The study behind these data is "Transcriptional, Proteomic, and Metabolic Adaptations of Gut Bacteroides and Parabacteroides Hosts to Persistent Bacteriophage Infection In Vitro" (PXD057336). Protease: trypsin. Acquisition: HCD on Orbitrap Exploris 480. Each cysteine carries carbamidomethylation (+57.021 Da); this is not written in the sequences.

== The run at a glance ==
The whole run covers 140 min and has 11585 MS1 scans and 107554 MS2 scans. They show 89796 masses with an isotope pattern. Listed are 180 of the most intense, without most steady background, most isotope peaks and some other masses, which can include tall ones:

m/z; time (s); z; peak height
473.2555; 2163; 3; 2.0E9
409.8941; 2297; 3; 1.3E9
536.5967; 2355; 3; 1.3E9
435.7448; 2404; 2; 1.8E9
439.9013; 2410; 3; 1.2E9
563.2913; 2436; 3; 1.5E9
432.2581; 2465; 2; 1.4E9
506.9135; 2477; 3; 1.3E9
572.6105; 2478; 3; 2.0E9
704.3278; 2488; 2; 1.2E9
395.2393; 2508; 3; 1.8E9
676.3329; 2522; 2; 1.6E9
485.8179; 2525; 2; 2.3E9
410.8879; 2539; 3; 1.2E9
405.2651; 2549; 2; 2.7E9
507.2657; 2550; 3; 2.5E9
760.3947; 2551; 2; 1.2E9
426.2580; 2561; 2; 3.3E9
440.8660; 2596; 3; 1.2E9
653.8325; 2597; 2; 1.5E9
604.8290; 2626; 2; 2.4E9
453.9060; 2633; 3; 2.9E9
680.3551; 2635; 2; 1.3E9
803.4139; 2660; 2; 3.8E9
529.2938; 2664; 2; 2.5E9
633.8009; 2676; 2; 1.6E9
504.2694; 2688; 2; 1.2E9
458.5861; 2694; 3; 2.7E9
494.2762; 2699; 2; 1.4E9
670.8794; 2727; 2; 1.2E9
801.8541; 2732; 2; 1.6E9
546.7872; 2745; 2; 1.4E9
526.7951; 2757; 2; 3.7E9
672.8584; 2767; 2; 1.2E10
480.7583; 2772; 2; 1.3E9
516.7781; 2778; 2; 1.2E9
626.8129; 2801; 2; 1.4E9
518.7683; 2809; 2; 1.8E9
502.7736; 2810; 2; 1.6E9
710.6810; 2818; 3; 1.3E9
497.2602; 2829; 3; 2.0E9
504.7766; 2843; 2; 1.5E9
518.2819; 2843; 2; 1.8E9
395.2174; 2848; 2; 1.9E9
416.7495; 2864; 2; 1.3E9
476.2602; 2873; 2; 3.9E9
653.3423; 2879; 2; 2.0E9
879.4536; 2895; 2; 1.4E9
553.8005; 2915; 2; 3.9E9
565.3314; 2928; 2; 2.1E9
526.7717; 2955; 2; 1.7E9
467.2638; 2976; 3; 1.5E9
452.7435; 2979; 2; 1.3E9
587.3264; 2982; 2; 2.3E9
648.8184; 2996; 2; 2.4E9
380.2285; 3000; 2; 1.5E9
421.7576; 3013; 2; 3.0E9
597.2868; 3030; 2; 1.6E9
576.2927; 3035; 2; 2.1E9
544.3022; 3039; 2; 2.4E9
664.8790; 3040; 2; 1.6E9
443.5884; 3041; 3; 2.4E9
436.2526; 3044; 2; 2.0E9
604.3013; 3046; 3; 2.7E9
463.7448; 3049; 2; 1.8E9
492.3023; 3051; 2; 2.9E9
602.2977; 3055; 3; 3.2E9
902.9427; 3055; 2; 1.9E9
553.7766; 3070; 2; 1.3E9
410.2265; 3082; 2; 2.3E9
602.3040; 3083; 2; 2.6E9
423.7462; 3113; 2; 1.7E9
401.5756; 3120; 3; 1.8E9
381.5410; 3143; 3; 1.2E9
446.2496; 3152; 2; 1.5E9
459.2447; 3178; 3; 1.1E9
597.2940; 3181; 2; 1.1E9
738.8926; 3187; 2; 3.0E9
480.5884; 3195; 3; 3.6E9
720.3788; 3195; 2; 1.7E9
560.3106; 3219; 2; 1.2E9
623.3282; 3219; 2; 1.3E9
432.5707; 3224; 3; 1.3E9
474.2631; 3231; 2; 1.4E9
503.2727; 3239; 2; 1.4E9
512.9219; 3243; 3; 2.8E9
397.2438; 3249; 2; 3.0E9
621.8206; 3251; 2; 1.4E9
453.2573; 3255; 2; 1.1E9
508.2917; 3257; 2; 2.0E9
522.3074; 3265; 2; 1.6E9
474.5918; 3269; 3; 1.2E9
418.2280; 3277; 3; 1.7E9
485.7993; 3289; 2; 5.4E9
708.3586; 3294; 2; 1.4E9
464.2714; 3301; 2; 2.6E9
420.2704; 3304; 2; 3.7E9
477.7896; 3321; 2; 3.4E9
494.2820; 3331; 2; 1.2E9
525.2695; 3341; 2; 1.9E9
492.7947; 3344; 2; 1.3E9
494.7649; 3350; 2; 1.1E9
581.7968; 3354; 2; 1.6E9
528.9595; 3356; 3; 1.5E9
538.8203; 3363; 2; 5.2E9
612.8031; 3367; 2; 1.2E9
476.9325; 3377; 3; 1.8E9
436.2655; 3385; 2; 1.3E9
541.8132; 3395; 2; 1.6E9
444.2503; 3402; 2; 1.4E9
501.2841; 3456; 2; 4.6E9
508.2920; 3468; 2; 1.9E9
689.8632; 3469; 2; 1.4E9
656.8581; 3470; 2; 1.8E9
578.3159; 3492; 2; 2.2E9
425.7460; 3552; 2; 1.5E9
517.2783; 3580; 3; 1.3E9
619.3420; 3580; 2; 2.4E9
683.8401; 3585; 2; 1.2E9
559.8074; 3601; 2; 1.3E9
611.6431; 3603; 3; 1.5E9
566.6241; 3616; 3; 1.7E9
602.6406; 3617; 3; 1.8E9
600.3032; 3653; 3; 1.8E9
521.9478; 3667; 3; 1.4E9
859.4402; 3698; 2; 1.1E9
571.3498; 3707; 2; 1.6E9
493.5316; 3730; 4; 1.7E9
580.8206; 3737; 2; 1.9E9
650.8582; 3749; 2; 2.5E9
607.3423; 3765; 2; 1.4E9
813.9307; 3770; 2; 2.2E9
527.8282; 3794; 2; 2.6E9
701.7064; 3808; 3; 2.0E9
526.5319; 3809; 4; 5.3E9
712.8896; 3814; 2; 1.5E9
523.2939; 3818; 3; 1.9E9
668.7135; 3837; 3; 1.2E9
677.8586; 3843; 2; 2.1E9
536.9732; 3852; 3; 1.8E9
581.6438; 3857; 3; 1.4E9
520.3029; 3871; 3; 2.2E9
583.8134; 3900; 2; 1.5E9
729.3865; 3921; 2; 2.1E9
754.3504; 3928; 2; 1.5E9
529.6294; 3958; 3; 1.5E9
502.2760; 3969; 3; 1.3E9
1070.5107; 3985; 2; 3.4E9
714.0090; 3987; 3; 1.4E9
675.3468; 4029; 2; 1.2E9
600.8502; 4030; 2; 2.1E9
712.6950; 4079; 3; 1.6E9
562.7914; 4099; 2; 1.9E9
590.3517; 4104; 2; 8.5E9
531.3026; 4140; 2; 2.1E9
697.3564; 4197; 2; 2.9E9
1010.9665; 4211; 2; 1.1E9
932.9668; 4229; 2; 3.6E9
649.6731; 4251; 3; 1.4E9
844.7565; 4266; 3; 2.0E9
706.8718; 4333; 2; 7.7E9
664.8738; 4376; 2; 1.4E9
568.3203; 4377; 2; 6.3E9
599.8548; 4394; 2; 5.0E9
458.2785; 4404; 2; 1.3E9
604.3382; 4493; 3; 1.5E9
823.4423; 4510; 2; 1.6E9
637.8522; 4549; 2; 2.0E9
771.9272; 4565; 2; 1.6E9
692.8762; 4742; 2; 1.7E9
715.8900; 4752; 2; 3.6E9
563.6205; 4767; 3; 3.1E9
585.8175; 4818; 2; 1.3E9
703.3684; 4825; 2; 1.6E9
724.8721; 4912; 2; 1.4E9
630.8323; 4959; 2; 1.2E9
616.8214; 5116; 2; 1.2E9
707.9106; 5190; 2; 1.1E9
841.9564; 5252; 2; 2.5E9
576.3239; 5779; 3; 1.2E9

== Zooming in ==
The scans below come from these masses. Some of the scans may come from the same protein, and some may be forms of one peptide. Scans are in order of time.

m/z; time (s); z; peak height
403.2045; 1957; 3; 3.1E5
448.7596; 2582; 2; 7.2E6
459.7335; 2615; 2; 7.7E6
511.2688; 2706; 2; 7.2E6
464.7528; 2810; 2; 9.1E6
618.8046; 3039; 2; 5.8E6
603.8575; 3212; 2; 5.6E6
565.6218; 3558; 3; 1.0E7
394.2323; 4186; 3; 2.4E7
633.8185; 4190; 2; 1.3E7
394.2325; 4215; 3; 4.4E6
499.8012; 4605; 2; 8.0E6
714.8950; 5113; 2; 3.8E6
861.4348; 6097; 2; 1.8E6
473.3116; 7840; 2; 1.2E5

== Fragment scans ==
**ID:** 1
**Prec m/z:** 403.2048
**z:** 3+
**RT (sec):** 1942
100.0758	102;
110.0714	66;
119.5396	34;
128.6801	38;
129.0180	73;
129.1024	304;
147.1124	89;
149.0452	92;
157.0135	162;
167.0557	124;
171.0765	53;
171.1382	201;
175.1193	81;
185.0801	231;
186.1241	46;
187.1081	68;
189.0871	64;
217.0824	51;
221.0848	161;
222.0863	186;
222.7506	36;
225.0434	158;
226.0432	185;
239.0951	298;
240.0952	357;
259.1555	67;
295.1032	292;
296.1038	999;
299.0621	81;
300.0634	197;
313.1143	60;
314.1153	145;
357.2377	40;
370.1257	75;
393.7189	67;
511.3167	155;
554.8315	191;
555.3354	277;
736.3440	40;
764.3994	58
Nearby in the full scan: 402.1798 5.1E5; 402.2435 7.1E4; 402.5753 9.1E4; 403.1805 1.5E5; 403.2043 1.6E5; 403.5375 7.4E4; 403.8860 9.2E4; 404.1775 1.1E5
Assignments: no ion series assigned
Interpretation: unidentified

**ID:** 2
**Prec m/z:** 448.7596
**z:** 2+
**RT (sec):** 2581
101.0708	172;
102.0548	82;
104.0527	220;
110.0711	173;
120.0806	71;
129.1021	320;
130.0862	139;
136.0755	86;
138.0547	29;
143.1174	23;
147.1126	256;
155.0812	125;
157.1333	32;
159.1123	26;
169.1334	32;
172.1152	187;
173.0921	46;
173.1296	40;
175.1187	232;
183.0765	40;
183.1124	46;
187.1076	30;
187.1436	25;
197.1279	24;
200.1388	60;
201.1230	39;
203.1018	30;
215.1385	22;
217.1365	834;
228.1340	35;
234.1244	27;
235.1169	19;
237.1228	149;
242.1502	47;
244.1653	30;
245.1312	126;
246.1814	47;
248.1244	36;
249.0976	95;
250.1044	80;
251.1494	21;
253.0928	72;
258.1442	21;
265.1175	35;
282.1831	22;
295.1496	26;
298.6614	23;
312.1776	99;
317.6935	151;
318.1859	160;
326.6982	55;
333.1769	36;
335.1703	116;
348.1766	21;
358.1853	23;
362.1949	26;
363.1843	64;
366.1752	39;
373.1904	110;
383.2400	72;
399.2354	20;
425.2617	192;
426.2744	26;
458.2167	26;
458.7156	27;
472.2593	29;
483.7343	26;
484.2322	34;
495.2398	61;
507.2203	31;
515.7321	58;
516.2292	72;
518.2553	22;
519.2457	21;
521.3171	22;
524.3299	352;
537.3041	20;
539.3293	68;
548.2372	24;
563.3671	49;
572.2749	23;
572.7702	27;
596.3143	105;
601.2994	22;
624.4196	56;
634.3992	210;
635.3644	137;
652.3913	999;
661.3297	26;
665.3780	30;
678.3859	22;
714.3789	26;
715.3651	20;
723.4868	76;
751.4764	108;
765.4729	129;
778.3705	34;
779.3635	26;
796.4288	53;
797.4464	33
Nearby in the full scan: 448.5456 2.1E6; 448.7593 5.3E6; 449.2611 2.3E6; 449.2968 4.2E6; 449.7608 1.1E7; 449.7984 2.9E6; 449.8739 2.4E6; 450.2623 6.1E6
Assignments:
175.12: y1+
312.18: y2+
425.26: y3+
524.33: y4+
652.39: y5+
326.70: y5++
765.47: y6+
383.24: y6++
245.13: b2+
373.19: b3+
472.26: b4+
295.15: y2-NH3+
635.36: y5-NH3+
318.19: y5-NH3++
217.14: a2+
200.14: int(QV-CO)
228.13: int(QV)
242.15: int(IQ)
251.15: int(IH)
101.07: Imm-Q
104.05: Imm-M
110.07: Imm-H
Interpretation: MIQVIHR, 99%

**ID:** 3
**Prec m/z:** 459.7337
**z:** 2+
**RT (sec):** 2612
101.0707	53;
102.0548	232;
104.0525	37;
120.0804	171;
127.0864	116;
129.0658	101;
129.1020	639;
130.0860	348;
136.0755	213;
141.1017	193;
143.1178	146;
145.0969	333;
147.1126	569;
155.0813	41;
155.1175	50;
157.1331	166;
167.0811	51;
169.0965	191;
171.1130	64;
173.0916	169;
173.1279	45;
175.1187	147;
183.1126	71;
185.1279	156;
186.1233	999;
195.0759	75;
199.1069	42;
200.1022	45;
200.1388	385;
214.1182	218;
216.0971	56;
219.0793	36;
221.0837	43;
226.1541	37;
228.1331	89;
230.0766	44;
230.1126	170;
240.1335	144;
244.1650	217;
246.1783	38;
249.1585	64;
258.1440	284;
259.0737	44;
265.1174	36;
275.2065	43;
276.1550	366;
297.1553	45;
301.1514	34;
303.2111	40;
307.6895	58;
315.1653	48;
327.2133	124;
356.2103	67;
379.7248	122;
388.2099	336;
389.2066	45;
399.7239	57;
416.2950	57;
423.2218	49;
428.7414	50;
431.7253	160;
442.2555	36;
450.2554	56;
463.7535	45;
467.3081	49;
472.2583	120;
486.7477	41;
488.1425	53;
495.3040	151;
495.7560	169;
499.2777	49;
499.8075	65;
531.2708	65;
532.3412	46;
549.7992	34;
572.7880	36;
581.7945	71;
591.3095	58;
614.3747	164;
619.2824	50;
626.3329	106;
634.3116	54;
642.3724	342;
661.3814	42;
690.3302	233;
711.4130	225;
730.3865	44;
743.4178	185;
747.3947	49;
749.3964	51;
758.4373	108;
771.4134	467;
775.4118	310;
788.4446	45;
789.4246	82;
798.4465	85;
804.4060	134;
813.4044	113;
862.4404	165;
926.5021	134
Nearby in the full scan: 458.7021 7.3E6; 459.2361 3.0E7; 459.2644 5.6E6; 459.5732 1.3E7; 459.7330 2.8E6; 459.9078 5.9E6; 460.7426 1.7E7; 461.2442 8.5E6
Assignments: no ion series assigned
Interpretation: no confident match

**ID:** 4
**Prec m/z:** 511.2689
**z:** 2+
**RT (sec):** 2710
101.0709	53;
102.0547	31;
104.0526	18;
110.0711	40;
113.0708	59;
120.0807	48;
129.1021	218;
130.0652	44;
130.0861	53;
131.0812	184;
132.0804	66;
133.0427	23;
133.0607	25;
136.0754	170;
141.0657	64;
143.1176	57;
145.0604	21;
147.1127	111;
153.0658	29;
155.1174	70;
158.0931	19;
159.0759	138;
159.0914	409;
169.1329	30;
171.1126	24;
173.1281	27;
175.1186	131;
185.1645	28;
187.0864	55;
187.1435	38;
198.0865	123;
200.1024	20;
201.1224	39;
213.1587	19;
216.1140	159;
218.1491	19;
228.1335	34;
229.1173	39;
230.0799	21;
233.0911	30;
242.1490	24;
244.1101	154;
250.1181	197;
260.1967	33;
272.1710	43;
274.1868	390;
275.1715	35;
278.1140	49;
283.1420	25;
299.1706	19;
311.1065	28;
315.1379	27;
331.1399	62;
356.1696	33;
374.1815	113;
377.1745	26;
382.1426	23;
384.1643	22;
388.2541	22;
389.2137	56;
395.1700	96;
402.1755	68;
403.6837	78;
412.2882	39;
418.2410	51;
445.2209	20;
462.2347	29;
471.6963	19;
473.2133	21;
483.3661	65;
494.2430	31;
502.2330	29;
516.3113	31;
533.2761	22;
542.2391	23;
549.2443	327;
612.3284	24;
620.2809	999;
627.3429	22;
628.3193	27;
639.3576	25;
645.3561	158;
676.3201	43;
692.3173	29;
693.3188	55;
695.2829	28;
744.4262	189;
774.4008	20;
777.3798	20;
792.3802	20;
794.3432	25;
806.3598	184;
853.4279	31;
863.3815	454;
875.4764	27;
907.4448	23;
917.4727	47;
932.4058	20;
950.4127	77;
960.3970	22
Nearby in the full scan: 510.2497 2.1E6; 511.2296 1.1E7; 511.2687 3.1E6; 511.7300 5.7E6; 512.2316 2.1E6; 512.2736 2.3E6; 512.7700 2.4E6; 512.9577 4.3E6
Assignments:
147.11: y1+
218.15: y2+
275.17: y3+
388.25: y4+
516.31: y5+
645.36: y6+
744.43: y7+
278.11: b2+
377.17: b3+
129.10: y1-H2O+
130.09: y1-NH3+
201.12: y2-NH3+
627.34: y6-H2O+
628.32: y6-NH3+
250.12: a2+
101.07: Imm-Q
102.05: Imm-E
136.08: Imm-Y
Interpretation: NYVEQIGAK, 90%
Looks chimeric with: ASGWACDVR [z=2] - b2+ 159.08, y1+ 175.12, y2+ 274.19, y3+ 389.21, b4+ 402.18, b5+ 473.21, y4+ 549.24, y5+ 620.28, y6+ 806.36, y7+ 863.38, y8+ 950.41

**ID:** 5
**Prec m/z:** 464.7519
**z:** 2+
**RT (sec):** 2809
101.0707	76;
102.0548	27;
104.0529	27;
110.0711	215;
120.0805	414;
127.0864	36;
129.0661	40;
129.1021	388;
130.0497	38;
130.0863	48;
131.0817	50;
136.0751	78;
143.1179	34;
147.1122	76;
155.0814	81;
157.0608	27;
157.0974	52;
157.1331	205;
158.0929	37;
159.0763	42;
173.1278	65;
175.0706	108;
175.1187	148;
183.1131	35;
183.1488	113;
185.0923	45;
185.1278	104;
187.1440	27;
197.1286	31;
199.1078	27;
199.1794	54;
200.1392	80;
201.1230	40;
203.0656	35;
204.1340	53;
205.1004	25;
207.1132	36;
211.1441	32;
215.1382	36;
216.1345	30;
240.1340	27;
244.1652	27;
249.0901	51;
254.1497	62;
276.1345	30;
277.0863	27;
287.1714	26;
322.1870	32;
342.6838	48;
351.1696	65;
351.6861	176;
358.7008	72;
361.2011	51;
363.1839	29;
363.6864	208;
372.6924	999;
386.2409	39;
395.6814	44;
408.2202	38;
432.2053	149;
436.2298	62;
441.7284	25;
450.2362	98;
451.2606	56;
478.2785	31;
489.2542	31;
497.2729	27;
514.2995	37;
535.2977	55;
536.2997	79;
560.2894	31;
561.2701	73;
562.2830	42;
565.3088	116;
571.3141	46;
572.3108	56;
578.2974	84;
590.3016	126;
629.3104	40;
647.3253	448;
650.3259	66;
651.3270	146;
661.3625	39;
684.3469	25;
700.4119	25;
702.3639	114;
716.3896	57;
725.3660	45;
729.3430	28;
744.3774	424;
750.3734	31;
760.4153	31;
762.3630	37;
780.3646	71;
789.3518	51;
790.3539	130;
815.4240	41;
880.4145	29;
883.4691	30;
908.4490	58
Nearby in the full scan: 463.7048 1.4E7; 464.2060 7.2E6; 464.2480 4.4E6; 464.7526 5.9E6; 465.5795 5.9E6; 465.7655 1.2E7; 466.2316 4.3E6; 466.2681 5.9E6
Assignments:
175.12: y1+
361.20: y2+
489.25: y3+
590.30: y4+
647.33: y5+
744.38: y6+
372.69: y6++
815.42: y7+
185.13: b2+
158.09: y1-NH3+
629.31: y5-H2O+
363.69: y6-H2O++
157.13: a2+
101.07: Imm-Q
Interpretation: LAPGTQWR, 99%

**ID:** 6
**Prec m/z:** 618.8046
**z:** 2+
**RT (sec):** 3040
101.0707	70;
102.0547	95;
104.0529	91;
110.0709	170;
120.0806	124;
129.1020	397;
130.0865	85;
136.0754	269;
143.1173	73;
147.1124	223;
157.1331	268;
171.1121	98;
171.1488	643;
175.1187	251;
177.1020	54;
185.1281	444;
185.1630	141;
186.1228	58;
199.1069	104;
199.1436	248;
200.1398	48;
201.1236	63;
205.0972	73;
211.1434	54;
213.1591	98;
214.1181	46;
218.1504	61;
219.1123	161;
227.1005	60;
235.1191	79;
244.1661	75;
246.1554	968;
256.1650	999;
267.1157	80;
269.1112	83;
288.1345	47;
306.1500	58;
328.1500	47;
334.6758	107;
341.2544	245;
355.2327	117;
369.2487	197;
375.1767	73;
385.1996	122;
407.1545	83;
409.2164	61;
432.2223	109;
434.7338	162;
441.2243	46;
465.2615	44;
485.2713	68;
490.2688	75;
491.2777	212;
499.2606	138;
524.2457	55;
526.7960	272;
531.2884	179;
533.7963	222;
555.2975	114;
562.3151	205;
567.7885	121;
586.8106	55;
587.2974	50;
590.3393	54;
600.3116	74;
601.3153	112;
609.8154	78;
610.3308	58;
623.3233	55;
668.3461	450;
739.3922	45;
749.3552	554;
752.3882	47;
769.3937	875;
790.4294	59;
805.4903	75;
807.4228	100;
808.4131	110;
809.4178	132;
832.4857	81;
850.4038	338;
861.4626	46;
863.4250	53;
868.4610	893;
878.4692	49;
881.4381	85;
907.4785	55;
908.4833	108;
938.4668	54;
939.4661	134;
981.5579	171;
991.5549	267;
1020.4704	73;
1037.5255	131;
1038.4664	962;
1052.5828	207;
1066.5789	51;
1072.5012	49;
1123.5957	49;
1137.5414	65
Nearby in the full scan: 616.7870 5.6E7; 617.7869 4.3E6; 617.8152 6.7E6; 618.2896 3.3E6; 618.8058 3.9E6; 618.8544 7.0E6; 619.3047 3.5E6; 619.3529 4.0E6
Assignments:
246.16: y2+
409.22: y3+
749.36: y6+
850.40: y7+
1038.47: y9+
1137.54: y10+
199.14: b2+
256.17: b3+
171.15: a2+
288.13: int(VGM)
407.15: int(NEY)
102.05: Imm-E
104.05: Imm-M
136.08: Imm-Y
Interpretation: VVGMTPNEYRA, 99%
Looks chimeric with: LAAIVTHVADAR [z=2] - y1+ 175.12, b2+ 185.13, b4+ 369.25, y4+ 432.22, y5+ 531.29, y6+ 668.35, y7+ 769.39, b8+ 805.49, y8+ 868.46, b10+ 991.55, y10+ 1052.58

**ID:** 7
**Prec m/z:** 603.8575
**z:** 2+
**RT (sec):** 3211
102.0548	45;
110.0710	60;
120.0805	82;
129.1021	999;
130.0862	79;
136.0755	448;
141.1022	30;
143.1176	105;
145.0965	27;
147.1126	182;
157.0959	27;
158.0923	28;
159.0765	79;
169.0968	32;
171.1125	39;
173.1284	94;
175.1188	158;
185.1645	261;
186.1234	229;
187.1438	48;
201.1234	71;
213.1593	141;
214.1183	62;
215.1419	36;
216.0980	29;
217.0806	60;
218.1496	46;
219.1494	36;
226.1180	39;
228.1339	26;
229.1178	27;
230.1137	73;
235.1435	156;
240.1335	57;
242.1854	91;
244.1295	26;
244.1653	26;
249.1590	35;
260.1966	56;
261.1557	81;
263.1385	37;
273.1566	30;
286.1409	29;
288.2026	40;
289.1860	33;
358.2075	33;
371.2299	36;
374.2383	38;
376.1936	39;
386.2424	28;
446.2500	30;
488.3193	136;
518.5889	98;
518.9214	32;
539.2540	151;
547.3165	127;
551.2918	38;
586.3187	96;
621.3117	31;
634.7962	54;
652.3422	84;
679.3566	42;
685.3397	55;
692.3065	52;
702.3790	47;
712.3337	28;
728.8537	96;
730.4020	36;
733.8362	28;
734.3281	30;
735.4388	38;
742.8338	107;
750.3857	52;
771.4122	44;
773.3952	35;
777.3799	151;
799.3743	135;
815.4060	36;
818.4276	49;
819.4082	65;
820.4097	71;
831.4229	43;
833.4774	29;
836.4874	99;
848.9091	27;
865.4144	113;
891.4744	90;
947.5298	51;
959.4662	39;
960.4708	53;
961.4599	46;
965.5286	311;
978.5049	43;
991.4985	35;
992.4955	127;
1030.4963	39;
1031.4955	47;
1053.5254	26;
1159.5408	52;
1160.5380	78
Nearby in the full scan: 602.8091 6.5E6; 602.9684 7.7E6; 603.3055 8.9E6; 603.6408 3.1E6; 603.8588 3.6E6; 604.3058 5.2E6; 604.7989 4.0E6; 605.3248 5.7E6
Assignments:
147.11: y1+
261.16: y2+
374.24: y3+
735.44: y6+
836.49: y7+
965.53: y8+
547.32: y9++
242.19: b2+
371.23: b3+
833.48: b7+
129.10: y1-H2O+
130.09: y1-NH3+
244.13: y2-NH3+
702.38: b6-H2O+
102.05: Imm-E
120.08: Imm-F
Interpretation: LKETTFLLNK, 99%
Looks chimeric with: TGALDAQSAAFR [z=2] - b2+ 159.08, y1+ 175.12, b3+ 230.11, y5+ 551.29, y6+ 679.36, y7+ 750.39, y8+ 865.41, y9+ 978.50

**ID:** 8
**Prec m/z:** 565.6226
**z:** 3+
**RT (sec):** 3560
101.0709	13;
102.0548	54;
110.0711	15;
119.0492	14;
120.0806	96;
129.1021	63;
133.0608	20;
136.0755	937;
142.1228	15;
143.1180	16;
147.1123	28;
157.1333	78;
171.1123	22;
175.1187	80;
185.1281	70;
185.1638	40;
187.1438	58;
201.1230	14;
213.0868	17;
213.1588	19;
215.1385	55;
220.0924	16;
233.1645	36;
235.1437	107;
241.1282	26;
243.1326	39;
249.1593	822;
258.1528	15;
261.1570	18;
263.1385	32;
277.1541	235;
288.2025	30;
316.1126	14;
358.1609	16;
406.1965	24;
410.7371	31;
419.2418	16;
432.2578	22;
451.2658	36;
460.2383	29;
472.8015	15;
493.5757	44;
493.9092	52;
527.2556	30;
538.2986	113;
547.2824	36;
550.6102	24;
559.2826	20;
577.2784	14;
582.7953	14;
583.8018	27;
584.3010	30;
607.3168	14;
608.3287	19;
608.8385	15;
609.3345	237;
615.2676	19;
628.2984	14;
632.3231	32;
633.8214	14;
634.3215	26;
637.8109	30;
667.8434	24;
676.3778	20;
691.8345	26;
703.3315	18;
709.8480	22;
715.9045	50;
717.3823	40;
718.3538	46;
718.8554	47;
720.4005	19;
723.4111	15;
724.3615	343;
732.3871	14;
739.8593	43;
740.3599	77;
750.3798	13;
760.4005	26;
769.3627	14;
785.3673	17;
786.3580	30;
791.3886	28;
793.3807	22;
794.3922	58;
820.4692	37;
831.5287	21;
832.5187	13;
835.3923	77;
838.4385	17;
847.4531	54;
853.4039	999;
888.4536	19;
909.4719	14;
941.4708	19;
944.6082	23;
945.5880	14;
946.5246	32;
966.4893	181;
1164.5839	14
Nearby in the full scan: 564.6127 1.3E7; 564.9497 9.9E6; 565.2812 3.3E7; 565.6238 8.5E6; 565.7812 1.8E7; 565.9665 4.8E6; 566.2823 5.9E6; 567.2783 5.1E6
Assignments: no ion series assigned
Interpretation: not identified
Several fragments fit a peptide of similar m/z: YLEDASYLR [z=2] - y1+ 175.12, b2+ 277.15, y2+ 288.20, b3+ 406.20, y3+ 451.27, y4+ 538.30, y5+ 609.33, y6+ 724.36, y7+ 853.40, y8+ 966.49

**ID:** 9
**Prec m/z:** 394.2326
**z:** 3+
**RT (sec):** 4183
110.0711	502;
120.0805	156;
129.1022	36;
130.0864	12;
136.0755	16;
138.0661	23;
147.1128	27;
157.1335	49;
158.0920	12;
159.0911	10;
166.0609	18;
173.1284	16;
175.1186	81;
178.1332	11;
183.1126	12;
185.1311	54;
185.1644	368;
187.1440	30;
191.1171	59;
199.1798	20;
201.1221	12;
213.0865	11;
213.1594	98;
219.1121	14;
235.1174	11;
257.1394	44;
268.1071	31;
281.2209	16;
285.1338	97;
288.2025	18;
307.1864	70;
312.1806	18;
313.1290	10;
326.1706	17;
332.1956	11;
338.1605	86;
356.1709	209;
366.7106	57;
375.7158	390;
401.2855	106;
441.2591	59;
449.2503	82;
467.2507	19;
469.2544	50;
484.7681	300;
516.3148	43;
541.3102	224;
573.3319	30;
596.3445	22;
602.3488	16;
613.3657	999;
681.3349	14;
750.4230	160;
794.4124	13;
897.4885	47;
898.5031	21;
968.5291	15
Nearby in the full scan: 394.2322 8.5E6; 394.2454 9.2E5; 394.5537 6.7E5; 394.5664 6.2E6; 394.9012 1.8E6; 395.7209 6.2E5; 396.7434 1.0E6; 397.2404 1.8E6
Assignments:
175.12: y1+
288.20: y2+
401.29: y3+
516.31: y4+
613.37: y5+
307.19: y5++
750.42: y6+
375.72: y6++
897.49: y7+
449.25: y7++
968.53: y8+
484.77: y8++
541.31: y9++
213.16: b2+
158.09: y1-NH3+
596.34: y5-NH3+
366.71: y6-H2O++
185.16: a2+
191.12: int(AF-CO)
213.09: int(PD)
219.11: int(AF)
235.12: int(HP)
257.14: int(FH-CO)
285.13: int(FH)
326.17: int(PDL)
332.20: int(LAF)
356.17: int(AFH)
469.25: int(LAFH)
110.07: Imm-H
120.08: Imm-F
Interpretation: VLAFHPDLLR, 99%

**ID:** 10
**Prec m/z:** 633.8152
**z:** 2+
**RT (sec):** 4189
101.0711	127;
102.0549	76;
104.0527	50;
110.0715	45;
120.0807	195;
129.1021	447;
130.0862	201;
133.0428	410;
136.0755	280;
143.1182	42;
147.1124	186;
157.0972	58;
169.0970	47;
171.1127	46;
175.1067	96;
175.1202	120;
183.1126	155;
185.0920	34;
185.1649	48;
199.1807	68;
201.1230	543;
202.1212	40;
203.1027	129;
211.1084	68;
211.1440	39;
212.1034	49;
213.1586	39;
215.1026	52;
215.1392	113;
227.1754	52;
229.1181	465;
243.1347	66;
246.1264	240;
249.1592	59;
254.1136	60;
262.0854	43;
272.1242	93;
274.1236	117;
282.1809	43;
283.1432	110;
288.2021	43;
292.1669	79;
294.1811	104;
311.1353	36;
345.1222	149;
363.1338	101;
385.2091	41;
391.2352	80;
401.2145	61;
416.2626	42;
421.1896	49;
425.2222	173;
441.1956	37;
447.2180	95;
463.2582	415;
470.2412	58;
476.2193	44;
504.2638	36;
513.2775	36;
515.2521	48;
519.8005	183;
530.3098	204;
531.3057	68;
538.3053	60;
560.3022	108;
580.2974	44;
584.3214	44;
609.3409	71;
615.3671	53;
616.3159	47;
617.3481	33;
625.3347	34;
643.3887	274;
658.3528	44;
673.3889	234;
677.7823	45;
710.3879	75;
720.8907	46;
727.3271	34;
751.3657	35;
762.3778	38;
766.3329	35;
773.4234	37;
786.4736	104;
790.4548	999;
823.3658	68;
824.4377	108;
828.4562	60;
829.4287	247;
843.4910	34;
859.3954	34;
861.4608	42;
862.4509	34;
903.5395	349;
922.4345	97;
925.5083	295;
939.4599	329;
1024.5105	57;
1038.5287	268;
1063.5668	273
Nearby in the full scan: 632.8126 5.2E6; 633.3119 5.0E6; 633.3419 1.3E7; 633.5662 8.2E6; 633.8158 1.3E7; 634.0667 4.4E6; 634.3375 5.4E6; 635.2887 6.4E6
Assignments: no ion series assigned
Interpretation: no reliable match
Several fragments fit a peptide of similar m/z: TTCIFINQLR [z=2] - y1+ 175.12, b2+ 203.10, y2+ 288.20, b3+ 363.13, y3+ 416.26, b4+ 476.22, y5+ 643.39, y6+ 790.45, y7+ 903.54, y8+ 1063.57

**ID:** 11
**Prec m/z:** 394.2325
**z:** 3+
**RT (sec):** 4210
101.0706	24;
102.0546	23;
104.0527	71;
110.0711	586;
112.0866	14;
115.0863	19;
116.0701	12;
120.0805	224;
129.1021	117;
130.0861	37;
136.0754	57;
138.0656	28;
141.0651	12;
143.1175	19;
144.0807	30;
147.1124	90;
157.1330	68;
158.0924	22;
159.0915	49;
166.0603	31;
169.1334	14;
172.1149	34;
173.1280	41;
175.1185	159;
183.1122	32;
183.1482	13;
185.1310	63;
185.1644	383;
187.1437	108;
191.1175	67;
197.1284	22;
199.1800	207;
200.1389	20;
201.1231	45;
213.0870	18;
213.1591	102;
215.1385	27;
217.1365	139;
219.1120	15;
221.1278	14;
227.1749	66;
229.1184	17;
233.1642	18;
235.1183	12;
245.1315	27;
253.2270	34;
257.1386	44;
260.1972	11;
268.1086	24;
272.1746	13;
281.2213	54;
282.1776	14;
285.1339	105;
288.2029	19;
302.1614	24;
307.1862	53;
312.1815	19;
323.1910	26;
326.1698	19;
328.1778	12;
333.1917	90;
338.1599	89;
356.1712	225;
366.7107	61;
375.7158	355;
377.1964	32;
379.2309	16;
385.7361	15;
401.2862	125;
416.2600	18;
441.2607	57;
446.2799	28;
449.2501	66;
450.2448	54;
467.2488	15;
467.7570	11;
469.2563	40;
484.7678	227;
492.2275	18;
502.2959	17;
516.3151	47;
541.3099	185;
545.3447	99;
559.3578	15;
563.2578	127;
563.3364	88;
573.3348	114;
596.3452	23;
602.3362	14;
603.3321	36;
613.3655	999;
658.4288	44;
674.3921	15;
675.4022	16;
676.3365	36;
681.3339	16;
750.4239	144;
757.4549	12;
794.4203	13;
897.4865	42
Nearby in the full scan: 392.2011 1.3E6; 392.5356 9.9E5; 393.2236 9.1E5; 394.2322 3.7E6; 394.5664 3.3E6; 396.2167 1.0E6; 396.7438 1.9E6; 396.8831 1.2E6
The same precursor as scan 9 and at about the same time. Shared peaks include scan 9's y5+, y5++, y6+, y6++, y7+, y7++, y8++ and y9++.
Assignments:
175.12: y1+
288.20: y2+
401.29: y3+
516.32: y4+
613.37: y5+
307.19: y5++
750.42: y6+
375.72: y6++
897.49: y7+
449.25: y7++
484.77: y8++
541.31: y9++
213.16: b2+
333.19: b6++
158.09: y1-NH3+
366.71: y6-H2O++
185.16: a2+
191.12: int(AF-CO)
199.18: int(LL-CO)
201.12: int(DL-CO)
213.09: int(PD)
219.11: int(AF)
227.17: int(LL)
229.12: int(DL)
235.12: int(HP)
257.14: int(FH-CO)
285.13: int(FH)
326.17: int(PDL)
356.17: int(AFH)
469.26: int(LAFH)
110.07: Imm-H
112.09: Imm-R-NH3
120.08: Imm-F
Interpretation: VLAFHPDLLR, 99%

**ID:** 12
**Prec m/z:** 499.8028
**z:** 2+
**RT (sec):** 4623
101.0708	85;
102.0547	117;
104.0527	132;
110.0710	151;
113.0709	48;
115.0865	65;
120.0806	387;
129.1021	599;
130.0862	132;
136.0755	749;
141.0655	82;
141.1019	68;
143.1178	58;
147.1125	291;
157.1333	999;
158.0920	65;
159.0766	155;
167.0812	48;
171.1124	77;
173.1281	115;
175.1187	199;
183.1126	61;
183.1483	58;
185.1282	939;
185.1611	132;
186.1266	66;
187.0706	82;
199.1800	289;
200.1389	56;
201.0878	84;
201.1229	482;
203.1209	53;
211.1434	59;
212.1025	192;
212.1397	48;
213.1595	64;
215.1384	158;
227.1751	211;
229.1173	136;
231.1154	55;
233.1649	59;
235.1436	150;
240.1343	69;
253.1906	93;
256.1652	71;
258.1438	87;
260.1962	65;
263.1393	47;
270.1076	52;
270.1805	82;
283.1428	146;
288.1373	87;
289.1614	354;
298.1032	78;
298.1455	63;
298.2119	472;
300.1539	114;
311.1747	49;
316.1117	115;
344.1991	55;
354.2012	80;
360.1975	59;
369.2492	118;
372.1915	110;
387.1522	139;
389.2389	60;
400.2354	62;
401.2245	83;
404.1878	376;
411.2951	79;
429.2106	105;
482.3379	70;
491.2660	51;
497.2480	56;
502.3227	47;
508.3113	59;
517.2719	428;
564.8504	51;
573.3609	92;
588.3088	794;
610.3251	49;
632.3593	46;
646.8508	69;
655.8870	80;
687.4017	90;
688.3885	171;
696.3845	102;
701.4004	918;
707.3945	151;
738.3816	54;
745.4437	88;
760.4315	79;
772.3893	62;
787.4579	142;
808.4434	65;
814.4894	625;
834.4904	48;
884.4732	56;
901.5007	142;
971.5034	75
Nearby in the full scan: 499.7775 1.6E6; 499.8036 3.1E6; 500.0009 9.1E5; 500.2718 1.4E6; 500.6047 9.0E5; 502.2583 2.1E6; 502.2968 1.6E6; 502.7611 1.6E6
Assignments: no ion series assigned
Interpretation: no confident match

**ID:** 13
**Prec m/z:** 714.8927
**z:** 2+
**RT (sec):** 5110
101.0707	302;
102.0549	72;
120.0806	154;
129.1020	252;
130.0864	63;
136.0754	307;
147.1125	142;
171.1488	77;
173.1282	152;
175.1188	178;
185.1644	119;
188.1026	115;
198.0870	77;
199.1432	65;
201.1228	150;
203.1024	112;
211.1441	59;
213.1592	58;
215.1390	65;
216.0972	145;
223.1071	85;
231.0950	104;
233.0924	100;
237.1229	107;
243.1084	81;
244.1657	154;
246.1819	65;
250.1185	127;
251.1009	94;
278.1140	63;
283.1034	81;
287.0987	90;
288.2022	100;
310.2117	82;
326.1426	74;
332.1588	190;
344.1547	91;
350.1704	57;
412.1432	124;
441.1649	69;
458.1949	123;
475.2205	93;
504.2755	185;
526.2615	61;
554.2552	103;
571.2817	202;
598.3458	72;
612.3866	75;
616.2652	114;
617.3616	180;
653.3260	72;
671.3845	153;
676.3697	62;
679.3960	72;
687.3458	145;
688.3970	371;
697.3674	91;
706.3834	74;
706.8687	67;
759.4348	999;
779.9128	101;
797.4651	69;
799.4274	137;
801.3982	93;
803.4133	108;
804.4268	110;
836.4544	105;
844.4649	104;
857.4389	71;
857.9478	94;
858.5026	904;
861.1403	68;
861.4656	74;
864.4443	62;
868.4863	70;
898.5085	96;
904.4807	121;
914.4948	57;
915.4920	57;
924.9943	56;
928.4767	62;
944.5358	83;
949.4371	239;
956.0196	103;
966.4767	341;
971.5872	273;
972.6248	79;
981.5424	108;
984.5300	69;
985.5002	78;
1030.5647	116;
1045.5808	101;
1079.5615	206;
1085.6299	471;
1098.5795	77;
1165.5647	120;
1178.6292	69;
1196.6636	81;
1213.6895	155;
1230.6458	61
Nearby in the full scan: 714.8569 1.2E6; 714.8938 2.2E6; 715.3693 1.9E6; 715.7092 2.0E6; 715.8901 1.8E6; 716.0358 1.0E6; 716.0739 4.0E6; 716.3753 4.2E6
Assignments:
175.12: y1+
288.20: y2+
504.28: y4+
617.36: y5+
688.40: y6+
759.43: y7+
858.50: y8+
971.59: y9+
1085.63: y10+
1213.69: y11+
216.10: b2+
344.15: b3+
458.19: b4+
571.28: b5+
1196.66: y11-NH3+
598.35: y11-H2O++
198.09: b2-H2O+
326.14: b3-H2O+
554.26: b5-NH3+
653.33: b6-NH3+
188.10: a2+
706.38: p-NH3++
101.07: Imm-Q
102.05: Imm-E
Interpretation: NTQNLVAALSEIR, 99%

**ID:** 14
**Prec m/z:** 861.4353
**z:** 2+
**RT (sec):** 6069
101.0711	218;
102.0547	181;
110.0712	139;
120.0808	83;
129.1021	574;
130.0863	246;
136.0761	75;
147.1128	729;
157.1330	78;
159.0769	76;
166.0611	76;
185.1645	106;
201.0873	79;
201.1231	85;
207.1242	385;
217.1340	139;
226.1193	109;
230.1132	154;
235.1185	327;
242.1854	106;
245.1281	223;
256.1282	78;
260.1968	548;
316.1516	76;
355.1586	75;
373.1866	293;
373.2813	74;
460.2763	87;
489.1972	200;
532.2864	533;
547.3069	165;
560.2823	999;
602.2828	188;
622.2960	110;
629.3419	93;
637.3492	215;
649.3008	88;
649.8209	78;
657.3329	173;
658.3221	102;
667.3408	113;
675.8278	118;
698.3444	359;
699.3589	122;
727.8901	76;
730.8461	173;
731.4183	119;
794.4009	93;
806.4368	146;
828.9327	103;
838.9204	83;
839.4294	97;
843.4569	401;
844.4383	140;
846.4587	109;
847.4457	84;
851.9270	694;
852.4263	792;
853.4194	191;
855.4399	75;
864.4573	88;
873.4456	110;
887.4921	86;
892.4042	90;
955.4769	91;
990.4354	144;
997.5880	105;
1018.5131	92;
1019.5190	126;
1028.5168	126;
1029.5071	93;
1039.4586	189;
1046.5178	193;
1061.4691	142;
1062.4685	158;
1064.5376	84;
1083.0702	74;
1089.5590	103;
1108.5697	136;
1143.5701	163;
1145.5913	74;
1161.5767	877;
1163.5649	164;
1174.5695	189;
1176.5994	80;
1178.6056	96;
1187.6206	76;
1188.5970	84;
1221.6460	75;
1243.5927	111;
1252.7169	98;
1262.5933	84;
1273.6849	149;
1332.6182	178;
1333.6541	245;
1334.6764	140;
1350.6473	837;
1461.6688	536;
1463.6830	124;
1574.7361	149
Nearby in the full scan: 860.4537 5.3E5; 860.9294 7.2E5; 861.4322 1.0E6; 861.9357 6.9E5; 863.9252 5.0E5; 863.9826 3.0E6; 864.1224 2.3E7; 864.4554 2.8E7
Assignments: no ion series assigned
Interpretation: no reliable match

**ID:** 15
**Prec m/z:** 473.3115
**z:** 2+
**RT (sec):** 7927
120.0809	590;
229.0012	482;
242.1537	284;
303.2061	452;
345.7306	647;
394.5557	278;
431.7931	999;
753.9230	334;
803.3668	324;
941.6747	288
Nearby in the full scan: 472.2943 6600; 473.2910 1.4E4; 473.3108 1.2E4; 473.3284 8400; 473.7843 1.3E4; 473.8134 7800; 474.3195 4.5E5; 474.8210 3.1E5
Assignments: no ion series assigned
Interpretation: no confident match

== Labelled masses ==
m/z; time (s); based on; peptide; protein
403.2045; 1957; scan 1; unknown; -
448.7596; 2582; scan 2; MIQVIHR; MarR family transcriptional regulator (A0A3E4KR65)
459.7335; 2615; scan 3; unknown; -
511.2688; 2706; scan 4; NYVEQIGAK; MarR family transcriptional regulator (A0A3E4KR65)
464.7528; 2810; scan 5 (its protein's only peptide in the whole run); LAPGTQWR; Transporter (A0A4Q5H837) (rests on one peptide)
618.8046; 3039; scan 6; VVGMTPNEYRA; Regulatory protein PchR (A0A6N2V1U2)
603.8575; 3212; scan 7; LKETTFLLNK; MarR family transcriptional regulator (A0A3E4KR65)
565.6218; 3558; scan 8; unknown; -
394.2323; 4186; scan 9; VLAFHPDLLR; Regulatory protein PchR (A0A6N2V1U2)
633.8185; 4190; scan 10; unknown; -
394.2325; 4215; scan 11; VLAFHPDLLR; Regulatory protein PchR (A0A6N2V1U2)
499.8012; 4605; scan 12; unknown; -
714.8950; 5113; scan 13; NTQNLVAALSEIR; MarR family transcriptional regulator (A0A3E4KR65)
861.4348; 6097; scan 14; unknown; -
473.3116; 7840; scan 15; unknown; -

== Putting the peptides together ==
- Scans 2, 4, 7 and 13: 4 peptides of MarR family transcriptional regulator (DWX27_00810, A0A3E4KR65, Bacteroides intestinalis). These scans cover residues 1-7, 50-58, 169-181 and 232-241 of its 249 residues.
- Scans 6, 9 and 11: 2 peptides of Regulatory protein PchR (pchR_1, A0A6N2V1U2, Bacteroides intestinalis). These scans cover residues 97-106 and 286-296 of its 296 residues.